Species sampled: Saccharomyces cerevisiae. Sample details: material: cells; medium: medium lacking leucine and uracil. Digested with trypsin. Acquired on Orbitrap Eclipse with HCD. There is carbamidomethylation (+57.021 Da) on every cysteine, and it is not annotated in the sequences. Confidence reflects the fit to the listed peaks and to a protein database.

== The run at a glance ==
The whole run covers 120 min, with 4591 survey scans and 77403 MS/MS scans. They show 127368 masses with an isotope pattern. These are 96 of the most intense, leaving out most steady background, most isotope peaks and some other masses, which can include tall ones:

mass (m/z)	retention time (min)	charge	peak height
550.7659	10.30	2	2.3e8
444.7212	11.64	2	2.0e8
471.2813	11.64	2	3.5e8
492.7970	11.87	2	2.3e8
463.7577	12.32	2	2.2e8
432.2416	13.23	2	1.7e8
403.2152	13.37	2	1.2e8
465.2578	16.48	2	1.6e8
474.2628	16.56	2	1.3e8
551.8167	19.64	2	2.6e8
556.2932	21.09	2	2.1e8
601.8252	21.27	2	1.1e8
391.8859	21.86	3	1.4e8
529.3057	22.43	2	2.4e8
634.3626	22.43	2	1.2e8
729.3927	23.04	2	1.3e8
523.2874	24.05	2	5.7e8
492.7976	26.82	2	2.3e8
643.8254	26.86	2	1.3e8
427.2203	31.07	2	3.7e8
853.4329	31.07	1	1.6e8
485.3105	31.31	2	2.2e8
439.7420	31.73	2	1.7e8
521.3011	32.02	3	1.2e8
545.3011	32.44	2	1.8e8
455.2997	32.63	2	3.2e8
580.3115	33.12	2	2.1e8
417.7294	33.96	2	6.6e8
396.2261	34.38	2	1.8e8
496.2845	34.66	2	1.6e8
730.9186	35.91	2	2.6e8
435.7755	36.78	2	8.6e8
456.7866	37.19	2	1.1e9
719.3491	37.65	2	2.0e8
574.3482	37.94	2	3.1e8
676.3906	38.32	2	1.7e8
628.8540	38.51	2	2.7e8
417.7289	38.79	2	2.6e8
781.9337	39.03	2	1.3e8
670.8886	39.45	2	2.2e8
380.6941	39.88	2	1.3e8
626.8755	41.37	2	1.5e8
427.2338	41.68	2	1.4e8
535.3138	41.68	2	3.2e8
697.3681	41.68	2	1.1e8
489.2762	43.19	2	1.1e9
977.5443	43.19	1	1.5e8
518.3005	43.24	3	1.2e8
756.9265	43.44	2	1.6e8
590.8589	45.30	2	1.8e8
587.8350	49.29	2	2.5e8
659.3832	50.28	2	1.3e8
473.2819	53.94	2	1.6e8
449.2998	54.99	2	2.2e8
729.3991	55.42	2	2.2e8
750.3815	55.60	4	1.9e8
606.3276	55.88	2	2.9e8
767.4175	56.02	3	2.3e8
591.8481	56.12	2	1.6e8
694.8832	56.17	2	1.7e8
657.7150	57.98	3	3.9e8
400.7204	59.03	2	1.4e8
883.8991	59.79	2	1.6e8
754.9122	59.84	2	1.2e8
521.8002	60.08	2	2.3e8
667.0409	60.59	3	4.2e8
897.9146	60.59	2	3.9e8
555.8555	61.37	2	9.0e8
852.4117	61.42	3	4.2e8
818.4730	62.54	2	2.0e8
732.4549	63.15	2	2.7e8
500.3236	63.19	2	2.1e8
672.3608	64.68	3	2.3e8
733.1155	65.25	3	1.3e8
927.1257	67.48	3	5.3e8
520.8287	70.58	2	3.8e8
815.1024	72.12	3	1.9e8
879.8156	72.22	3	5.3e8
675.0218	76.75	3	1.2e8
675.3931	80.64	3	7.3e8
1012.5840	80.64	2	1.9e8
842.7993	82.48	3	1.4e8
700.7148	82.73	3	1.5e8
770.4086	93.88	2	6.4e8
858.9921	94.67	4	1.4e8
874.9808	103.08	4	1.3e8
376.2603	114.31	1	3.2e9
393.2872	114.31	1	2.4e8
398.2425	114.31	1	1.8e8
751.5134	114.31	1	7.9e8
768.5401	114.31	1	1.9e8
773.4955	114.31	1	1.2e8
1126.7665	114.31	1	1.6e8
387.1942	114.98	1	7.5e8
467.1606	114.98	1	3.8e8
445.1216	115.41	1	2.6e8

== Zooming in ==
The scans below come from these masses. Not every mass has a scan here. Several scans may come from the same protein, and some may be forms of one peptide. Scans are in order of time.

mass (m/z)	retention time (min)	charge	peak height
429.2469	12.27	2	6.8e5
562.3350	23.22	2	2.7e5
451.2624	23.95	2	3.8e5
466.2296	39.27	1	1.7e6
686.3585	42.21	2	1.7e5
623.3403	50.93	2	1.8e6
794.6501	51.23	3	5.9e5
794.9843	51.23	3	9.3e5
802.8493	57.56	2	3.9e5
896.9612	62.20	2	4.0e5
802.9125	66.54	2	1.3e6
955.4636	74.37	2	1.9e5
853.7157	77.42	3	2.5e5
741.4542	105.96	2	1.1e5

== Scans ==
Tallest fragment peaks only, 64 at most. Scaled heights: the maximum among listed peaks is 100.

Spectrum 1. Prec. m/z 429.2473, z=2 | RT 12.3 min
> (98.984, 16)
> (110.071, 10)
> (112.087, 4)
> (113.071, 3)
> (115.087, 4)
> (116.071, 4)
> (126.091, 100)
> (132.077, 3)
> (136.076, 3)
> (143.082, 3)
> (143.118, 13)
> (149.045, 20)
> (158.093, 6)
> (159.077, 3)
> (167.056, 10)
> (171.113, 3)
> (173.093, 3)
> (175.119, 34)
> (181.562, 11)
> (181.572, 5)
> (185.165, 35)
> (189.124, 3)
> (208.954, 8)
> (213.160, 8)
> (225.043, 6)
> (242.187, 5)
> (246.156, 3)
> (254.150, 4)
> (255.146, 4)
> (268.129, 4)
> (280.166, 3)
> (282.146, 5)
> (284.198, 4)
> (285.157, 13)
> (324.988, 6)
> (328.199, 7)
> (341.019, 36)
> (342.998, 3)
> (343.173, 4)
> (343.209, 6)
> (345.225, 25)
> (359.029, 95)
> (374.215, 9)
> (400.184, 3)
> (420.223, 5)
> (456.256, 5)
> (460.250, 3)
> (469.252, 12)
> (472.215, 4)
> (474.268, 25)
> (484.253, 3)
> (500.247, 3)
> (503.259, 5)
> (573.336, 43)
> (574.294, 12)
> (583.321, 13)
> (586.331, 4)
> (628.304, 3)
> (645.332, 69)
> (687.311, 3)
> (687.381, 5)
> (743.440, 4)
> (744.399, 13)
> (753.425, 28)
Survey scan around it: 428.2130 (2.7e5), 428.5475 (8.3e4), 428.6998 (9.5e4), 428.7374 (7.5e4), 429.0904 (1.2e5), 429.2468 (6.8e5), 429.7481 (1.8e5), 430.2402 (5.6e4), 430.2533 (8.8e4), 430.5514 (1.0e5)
Fragment annotation: 175.119 y(1) +R | 246.156 y(2) +A | 374.215 y(3) +Q | 503.259 y(4) +E | 574.294 y(5) +A | 645.332 y(6) +A | 744.399 y(7) +V | 213.160 b(2) +IV | 284.198 b(3) +A | 158.093 y(1)-NH3 | 628.304 y(6)-NH3 | 185.165 a(2) | 400.184 int. AAEQ | 112.087 immonium R-NH3
Peptide matches:
1) IVAAEQAR (near certain)
Protein: Rho-GTPase-activating protein LRG1 (LRG1, P35688)

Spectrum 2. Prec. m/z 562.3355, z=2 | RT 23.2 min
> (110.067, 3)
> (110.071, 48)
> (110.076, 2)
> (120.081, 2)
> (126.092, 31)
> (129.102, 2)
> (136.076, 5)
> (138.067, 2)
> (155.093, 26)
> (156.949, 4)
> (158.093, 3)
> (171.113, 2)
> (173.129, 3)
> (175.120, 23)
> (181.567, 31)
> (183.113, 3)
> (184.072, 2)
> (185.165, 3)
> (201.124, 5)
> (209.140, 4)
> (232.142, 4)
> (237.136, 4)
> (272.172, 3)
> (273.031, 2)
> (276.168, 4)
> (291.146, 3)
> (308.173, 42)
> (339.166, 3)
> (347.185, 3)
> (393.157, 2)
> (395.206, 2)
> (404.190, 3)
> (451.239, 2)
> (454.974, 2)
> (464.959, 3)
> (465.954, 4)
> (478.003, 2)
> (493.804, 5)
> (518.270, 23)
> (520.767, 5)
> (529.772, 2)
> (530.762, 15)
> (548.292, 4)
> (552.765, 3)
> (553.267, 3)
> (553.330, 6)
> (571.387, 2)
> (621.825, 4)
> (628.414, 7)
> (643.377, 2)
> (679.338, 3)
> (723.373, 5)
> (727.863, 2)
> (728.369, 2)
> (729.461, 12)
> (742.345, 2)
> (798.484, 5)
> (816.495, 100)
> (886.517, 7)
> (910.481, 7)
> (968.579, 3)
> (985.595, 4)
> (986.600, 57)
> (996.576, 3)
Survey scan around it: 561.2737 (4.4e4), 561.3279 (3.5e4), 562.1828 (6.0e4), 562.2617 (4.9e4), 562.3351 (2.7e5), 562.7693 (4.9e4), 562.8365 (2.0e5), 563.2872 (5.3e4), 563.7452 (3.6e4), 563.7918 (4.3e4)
Fragment annotation: 175.120 y(1) +R | 571.387 y(4) +K(ac)LL | 628.414 y(5) +G | 729.461 y(6) +T | 816.495 y(7) +S | 986.600 y(8) +K(ac) | 493.804 y(8)++ | 308.173 b(2) +HK(ac) | 395.206 b(3) +S | 553.267 b(5) +TG | 723.373 b(6) +K(ac) | 158.093 y(1)-NH3 | 798.484 y(7)-H2O | 968.579 y(8)-H2O | 291.146 b(2)-NH3 | 553.330 precursor-H2O++ | 110.071 immonium H | 126.092 immonium K(ac)-NH3
Peptide matches:
1) HK(ac)STGK(ac)LLR (very likely)
Protein: Probable dolichyl-phosphate-mannose--protein mannosyltransferase 7 (PMT7, Q06644)

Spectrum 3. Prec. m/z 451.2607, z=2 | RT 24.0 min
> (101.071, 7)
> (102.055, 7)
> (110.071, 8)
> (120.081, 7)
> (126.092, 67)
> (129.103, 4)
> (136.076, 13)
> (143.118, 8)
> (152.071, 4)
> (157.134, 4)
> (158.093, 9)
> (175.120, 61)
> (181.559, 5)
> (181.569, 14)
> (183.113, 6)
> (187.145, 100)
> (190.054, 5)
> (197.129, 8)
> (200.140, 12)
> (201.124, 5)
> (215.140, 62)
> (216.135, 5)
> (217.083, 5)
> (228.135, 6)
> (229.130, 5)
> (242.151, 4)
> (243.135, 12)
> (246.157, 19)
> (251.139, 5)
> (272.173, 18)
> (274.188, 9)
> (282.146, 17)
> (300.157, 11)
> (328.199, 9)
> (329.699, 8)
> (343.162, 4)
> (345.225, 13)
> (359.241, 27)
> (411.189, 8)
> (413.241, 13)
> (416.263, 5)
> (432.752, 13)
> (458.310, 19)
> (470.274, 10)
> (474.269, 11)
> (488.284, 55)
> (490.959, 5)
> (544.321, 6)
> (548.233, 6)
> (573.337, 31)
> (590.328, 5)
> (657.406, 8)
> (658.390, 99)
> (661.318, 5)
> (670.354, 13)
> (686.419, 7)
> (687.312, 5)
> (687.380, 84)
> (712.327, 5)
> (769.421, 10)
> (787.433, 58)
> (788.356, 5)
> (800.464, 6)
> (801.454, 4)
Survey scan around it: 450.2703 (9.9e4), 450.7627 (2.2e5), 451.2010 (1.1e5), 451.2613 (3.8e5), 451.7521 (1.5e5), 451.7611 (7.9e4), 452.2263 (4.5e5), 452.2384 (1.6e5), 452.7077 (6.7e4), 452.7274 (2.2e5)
Fragment annotation: 175.120 y(1) +R | 345.225 y(2) +K(ac) | 458.310 y(3) +I | 573.337 y(4) +D | 687.380 y(5) +N | 800.464 y(6) +L | 215.140 b(2) +TL | 158.093 y(1)-NH3 | 328.199 y(2)-NH3 | 670.354 y(5)-NH3 | 197.129 b(2)-H2O | 187.145 a(2) | 343.162 int. LND | 126.092 immonium K(ac)-NH3 | 143.118 immonium K(ac)
Peptide matches:
1) TLNDIK(ac)R (very likely)
Protein: Rho-GTPase-activating protein LRG1 (LRG1, P35688)

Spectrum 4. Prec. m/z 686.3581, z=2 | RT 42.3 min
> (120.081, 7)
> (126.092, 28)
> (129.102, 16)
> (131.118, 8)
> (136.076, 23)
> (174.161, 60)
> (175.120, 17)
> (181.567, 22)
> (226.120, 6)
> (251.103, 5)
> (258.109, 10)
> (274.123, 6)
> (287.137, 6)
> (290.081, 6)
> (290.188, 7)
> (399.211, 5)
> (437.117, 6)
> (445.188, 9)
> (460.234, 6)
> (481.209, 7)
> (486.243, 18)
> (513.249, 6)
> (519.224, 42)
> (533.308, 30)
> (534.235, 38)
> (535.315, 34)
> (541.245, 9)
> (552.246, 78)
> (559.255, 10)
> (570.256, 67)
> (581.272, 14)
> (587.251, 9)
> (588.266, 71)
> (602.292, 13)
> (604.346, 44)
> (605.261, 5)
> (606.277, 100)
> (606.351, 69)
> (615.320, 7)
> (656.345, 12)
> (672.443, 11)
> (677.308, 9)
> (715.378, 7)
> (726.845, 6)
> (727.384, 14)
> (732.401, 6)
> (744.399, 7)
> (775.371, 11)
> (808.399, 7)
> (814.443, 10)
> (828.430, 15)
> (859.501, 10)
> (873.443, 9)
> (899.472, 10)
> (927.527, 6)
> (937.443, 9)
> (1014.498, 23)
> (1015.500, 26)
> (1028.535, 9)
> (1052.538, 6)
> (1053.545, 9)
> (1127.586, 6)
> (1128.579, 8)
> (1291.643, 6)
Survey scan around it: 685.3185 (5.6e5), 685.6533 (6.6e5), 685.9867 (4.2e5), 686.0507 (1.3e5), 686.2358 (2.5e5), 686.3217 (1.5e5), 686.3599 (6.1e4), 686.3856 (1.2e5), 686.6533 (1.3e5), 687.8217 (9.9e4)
Fragment annotation: 175.120 y(1) +R | 602.292 y(5) | 715.378 y(6) +I | 814.443 y(7) +V | 927.527 y(8) +L | 606.351 y(10)++ +NK(ac) | 445.188 b(3) +CNK(ac) | 399.211 y(7)-NH3++ | 541.245 b(4)-NH3 | 126.092 immonium K(ac)-NH3
Peptide matches:
1) CNK(ac)LVIPDSQR (likely)
Protein: Rho-GTPase-activating protein LRG1 (LRG1, P35688), if the peptide is right

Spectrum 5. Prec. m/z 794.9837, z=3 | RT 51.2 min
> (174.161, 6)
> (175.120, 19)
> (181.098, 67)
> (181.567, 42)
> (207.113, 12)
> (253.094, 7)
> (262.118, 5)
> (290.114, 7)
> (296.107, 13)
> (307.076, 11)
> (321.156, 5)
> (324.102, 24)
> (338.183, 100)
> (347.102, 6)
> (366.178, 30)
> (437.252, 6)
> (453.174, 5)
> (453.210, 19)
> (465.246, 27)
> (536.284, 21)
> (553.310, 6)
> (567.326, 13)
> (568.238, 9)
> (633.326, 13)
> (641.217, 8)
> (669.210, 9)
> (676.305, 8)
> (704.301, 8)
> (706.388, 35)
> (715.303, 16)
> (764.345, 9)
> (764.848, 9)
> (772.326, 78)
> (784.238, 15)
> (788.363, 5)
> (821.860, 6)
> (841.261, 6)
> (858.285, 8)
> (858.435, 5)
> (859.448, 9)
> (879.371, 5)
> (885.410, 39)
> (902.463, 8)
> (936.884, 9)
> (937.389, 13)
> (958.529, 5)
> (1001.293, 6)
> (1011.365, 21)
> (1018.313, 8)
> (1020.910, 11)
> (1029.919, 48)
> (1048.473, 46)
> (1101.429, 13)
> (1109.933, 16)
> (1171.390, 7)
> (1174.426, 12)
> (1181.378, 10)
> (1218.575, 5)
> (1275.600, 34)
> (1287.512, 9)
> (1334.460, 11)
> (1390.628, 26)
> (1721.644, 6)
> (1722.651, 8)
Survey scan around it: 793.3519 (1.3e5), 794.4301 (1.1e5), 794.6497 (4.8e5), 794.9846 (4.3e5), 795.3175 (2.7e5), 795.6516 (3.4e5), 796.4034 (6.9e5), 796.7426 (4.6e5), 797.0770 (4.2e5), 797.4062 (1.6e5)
Fragment annotation: 175.120 y(1) +R | 338.183 y(2) +Y | 453.210 y(3) +D | 568.238 y(4) +D | 715.303 y(5) +F | 772.326 y(6) +G | 885.410 y(7) +L | 1048.473 y(8) +Y | 1218.575 y(9) +K(ac) | 1275.600 y(10) +G | 1390.628 y(11) +D | 764.345 y(12)++ +H | 821.860 y(13)++ +D | 879.371 y(14)++ +D | 936.884 y(15)++ +D | 1029.919 y(17)++ +GE | 1109.933 y(18)++ +C | 324.102 b(2) +YC | 1334.460 b(11) | 321.156 y(2)-NH3 | 1020.910 y(17)-H2O++ | 1101.429 y(18)-NH3++ | 296.107 a(2) | 253.094 int. DH | 347.102 int. CGE | 764.848 y(12)++ isotope | 937.389 y(15)++ isotope
Peptide matches:
1) YCGEDDDHDGK(ac)YLGFDDYR selected as M+1 (near certain)
Protein: Uncharacterized protein YGR111W (YGR111W, P53265)

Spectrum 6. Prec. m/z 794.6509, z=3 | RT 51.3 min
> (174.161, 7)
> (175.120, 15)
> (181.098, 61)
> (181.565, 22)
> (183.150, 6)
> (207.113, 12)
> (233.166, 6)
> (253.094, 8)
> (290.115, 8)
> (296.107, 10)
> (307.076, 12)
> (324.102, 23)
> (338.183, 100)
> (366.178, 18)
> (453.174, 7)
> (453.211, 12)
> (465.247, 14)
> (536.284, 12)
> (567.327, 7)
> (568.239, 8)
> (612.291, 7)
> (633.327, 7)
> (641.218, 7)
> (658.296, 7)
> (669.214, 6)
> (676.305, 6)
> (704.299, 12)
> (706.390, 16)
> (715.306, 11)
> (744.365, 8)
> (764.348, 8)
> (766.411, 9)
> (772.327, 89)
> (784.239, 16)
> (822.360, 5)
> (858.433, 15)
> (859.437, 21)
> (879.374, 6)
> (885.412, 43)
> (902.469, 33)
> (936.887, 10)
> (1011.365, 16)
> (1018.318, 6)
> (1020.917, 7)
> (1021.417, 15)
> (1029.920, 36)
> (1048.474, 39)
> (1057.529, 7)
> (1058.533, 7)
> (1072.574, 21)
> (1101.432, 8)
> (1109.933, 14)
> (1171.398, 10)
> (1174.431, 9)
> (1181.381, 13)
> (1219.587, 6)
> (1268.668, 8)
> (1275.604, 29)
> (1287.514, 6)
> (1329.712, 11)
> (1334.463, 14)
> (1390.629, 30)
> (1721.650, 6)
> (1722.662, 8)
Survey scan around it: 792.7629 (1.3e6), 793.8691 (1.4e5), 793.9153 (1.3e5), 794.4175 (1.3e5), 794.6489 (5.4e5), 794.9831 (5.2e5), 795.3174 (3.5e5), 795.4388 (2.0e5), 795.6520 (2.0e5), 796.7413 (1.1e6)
Fragment annotation: 175.120 y(1) +R | 338.183 y(2) +Y | 453.211 y(3) +D | 568.239 y(4) +D | 715.306 y(5) +F | 772.327 y(6) +G | 885.412 y(7) +L | 1048.474 y(8) +Y | 1275.604 y(10) +GK(ac) | 1390.629 y(11) +D | 764.348 y(12)++ +H | 879.374 y(14)++ +DD | 936.887 y(15)++ +D | 1029.920 y(17)++ +GE | 1109.933 y(18)++ +C | 324.102 b(2) +YC | 1334.463 b(11) | 1020.917 y(17)-H2O++ | 1101.432 y(18)-NH3++ | 296.107 a(2) | 253.094 int. DH | 1021.417 y(17)-H2O++ isotope
Peptide matches:
1) YCGEDDDHDGK(ac)YLGFDDYR (near certain)
Protein: Uncharacterized protein YGR111W (YGR111W, P53265)

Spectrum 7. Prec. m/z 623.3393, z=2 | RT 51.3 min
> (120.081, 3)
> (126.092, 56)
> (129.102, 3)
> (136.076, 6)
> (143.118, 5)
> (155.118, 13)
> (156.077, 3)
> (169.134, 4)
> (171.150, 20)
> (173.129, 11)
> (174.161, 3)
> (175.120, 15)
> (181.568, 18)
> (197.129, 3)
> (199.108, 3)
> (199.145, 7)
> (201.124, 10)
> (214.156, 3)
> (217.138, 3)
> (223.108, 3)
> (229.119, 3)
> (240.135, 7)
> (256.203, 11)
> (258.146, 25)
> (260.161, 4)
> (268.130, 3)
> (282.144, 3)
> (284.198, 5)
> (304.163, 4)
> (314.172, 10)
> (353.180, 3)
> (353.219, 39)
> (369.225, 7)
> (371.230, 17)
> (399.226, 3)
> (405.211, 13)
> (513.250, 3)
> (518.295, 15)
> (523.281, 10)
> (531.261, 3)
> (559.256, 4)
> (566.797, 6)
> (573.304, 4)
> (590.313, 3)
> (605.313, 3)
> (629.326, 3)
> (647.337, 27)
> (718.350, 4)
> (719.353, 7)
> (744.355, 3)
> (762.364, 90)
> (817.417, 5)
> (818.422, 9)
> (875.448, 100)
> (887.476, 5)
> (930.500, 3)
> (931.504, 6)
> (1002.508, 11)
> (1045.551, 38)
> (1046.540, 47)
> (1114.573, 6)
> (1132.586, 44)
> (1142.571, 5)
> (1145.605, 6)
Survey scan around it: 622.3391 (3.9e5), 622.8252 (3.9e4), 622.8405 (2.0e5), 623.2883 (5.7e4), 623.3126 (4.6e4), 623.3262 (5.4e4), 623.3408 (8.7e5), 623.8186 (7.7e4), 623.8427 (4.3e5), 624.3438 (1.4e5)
Fragment annotation: 175.120 y(1) +R | 304.163 y(2) +E | 405.211 y(3) +T | 518.295 y(4) +L | 647.337 y(5) +E | 762.364 y(6) +D | 875.448 y(7) +L | 1045.551 y(8) +K(ac) | 523.281 y(8)++ | 1132.586 y(9) +S | 566.797 y(9)++ | 201.124 b(2) +IS | 371.230 b(3) +K(ac) | 629.326 y(5)-H2O | 744.355 y(6)-H2O | 1114.573 y(9)-H2O | 353.219 b(3)-H2O | 173.129 a(2) | 229.119 int. LD | 240.135 int. SK(ac)-H2O | 256.203 int. K(ac)L-CO | 258.146 int. SK(ac) | 284.198 int. K(ac)L | 399.226 int. K(ac)LD | 126.092 immonium K(ac)-NH3 | 143.118 immonium K(ac)
Peptide matches:
1) ISK(ac)LDELTER (near certain)
Protein: Uncharacterized protein YGR111W (YGR111W, P53265)

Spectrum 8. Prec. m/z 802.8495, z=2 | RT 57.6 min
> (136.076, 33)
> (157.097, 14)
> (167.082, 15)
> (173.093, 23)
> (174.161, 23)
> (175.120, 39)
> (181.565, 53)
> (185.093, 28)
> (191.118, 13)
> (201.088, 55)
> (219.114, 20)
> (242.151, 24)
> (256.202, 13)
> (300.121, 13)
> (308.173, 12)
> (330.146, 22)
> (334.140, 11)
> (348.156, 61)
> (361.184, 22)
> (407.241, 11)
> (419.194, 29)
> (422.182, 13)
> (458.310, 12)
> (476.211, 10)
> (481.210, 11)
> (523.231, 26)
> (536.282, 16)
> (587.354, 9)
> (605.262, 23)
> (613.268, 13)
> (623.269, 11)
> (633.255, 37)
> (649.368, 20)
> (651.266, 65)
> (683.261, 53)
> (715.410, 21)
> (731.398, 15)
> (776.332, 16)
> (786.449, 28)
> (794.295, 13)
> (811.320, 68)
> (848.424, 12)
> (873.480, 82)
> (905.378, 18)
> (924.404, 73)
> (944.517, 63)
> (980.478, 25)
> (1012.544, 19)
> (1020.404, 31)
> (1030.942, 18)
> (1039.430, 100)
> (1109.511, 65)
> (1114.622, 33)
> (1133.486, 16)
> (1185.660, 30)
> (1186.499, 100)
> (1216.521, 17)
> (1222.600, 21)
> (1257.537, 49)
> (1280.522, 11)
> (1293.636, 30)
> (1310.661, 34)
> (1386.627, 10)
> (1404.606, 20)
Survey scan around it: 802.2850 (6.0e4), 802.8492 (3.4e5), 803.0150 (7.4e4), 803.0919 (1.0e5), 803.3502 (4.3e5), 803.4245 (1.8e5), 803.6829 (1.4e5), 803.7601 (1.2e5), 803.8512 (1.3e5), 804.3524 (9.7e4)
Fragment annotation: 175.120 y(1) +R | 422.182 y(3) +SC | 523.231 y(4) +T | 683.261 y(5) +C | 811.320 y(6) +Q | 924.404 y(7) +L | 1039.430 y(8) +D | 1186.499 y(9) +F | 1257.537 y(10) +A | 1404.606 y(11) +F | 201.088 b(2) +AE | 348.156 b(3) +F | 419.194 b(4) +A | 794.295 y(6)-NH3 | 330.146 b(3)-H2O | 173.093 a(2) | 334.140 int. AFD | 481.210 int. FAFD
Peptide matches:
1) AEFAFDLQCTSCR (near certain)
Protein: UPF0587 protein YCR090C (YCR090C, P25654)

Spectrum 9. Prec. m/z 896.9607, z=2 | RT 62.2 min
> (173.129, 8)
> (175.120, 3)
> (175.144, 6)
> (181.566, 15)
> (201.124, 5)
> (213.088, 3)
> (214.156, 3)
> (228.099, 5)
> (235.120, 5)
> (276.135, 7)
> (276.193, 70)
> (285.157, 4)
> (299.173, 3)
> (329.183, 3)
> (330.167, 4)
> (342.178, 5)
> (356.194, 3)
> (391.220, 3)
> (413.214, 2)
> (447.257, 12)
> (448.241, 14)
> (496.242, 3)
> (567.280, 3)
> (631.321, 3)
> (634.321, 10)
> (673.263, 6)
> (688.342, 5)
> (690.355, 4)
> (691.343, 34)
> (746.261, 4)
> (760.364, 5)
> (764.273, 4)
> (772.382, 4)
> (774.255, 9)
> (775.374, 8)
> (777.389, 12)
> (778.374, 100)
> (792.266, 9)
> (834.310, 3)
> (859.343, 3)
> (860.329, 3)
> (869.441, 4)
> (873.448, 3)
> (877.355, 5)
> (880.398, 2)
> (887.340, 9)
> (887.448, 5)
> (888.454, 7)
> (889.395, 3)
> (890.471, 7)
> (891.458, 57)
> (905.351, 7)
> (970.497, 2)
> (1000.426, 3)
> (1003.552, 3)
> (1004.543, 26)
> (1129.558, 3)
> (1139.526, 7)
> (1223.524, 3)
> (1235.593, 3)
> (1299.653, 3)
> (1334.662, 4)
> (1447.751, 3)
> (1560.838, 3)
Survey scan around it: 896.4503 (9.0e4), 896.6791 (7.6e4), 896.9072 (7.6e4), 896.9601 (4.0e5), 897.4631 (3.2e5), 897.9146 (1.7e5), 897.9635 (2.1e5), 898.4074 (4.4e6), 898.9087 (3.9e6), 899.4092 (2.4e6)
Fragment annotation: 201.124 b(2) +SL | 330.167 b(3) +E | 887.448 b(8) | 1129.558 b(11) +AGN | 1299.653 b(12) +K(ac) | 329.183 y(3)-H2O | 869.441 b(8)-H2O | 173.129 a(2) | 888.454 precursor-NH3++
Peptide matches:
1) SLETTANK(ac)AGNK(ac)FQLS (toss-up)
Protein: Lipid droplet organization protein LDO16 (LDO16, P40219) (or a close relative), if the peptide is right

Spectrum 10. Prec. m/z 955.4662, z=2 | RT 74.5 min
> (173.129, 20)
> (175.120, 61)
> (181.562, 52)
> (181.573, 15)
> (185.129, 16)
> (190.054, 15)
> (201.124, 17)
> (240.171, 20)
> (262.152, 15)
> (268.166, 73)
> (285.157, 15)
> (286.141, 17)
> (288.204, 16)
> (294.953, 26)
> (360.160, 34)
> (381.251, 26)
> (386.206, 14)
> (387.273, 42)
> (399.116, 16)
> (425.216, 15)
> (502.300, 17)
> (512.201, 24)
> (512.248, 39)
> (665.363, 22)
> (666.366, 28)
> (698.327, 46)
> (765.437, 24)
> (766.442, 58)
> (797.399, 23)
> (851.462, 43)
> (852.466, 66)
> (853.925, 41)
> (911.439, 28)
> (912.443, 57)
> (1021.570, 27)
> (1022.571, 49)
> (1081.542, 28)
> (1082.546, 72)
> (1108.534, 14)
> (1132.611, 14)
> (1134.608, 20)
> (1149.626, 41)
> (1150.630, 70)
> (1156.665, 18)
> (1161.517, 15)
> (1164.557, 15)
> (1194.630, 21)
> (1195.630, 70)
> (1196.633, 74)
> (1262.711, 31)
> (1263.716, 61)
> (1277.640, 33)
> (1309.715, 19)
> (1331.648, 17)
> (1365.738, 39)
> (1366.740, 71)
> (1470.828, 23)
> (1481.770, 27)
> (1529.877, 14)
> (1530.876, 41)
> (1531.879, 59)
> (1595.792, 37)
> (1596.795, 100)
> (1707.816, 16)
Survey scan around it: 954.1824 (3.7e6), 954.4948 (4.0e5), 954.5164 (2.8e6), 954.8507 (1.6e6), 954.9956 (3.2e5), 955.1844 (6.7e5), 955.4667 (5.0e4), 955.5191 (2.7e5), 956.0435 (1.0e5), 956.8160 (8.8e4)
Fragment annotation: 175.120 y(1) +R | 1164.557 y(9) | 1277.640 y(10) +L
Peptide matches:
1) FEQEVLCMEYPVIPR (toss-up)
Protein: Probable dolichyl-phosphate-mannose--protein mannosyltransferase 7 (PMT7, Q06644), if the peptide is right

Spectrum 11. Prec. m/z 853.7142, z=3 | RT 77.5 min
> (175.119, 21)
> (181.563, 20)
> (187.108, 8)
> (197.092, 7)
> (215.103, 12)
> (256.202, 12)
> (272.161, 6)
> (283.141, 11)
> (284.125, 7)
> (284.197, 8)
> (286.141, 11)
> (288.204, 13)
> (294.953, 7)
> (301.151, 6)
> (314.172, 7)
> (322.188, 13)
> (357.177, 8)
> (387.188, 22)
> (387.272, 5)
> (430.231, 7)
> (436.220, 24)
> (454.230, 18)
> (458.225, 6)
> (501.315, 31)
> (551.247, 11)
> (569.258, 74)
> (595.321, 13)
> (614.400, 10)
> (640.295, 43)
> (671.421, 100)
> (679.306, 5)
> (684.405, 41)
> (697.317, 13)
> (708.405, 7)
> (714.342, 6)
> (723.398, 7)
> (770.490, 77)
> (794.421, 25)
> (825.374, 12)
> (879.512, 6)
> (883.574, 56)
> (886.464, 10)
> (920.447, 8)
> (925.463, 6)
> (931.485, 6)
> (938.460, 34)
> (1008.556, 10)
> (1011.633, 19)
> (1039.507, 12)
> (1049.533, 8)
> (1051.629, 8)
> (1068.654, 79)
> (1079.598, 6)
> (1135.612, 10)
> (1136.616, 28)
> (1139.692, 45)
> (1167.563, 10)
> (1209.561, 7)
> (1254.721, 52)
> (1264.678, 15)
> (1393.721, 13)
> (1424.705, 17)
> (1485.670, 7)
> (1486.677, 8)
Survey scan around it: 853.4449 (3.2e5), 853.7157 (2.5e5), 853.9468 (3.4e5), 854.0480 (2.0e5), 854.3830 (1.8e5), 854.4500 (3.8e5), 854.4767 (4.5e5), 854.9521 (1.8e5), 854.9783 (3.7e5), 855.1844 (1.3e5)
Fragment annotation: 175.119 y(1) +R | 684.405 y(5) | 886.464 y(7) +SD | 1049.533 y(8) +Y | 1209.561 y(9) +C | 1485.670 y(11) +FE | 215.103 b(2) +(ac)-TA | 197.092 b(2)-H2O | 284.125 b(3)-H2O | 187.108 a(2) | 1486.677 y(11) isotope
Peptide matches:
1) (ac)-TASSNDDDLIFECYSDPELK(ac)R (very likely)
Protein: Uncharacterized protein YGR111W (YGR111W, P53265)

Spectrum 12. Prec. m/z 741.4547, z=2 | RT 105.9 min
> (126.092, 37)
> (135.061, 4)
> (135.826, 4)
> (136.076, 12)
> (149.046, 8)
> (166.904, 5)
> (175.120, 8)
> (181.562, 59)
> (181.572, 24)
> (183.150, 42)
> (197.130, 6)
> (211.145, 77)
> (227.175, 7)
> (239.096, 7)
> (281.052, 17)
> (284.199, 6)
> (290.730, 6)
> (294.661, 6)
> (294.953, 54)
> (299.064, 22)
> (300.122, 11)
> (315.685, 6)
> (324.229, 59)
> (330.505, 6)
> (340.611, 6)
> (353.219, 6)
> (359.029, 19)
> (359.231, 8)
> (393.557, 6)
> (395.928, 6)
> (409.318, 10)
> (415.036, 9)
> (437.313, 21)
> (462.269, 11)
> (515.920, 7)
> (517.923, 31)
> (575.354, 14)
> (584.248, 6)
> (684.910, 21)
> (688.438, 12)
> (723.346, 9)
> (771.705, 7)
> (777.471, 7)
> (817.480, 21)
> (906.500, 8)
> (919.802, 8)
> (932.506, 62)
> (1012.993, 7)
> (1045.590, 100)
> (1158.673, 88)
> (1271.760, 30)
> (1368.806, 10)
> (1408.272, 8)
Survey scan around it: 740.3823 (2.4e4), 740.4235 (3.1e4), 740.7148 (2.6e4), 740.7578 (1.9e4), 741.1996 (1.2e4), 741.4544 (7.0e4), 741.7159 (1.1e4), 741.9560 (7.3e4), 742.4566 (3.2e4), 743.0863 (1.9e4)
Fragment annotation: 175.120 y(1) +R | 462.269 y(4) +SSL | 575.354 y(5) +I | 688.438 y(6) +L | 817.480 y(7) +E | 932.506 y(8) +D | 1045.590 y(9) +I | 1158.673 y(10) +I | 1271.760 y(11) +I | 1368.806 y(12) +P | 684.910 y(12)++ | 211.145 b(2) +IP | 324.229 b(3) +I | 437.313 b(4) +I | 183.150 a(2) | 409.318 a(4) | 227.175 int. II
Peptide matches:
1) IPIIIDELISSLR (near certain)
Protein: Rho-GTPase-activating protein LRG1 (LRG1, P35688)

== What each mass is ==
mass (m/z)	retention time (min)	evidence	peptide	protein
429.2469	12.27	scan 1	IVAAEQAR	LRG1
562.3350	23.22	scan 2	HK(ac)STGK(ac)LLR	PMT7
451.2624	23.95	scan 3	TLNDIK(ac)R	LRG1
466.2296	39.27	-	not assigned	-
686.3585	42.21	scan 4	CNK(ac)LVIPDSQR (uncertain)	LRG1, if the peptide is right
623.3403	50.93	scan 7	ISK(ac)LDELTER	YGR111W
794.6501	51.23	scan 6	YCGEDDDHDGK(ac)YLGFDDYR	YGR111W
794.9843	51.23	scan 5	YCGEDDDHDGK(ac)YLGFDDYR selected as M+1	YGR111W
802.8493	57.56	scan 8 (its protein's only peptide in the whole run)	AEFAFDLQCTSCR	YCR090C (rests on one peptide)
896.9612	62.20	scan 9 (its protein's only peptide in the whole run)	SLETTANK(ac)AGNK(ac)FQLS (only a guess)	LDO16 (or a close relative), if the peptide is right (rests on one peptide)
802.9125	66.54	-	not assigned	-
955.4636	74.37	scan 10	FEQEVLCMEYPVIPR (uncertain)	PMT7, if the peptide is right
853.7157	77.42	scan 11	(ac)-TASSNDDDLIFECYSDPELK(ac)R	YGR111W
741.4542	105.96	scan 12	IPIIIDELISSLR	LRG1

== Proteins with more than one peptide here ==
- Scans 1, 3 and 12: 3 peptides of Rho-GTPase-activating protein LRG1 (LRG1, P35688). These scans cover residues 536-542, 618-625 and 754-766 of its 1017 residues. Scan 4 may belong here too.
- Scans 5, 6, 7 and 11: 3 peptides of Uncharacterized protein YGR111W (YGR111W, P53265). These scans cover residues 2-22 and 193-221 of its 400 residues.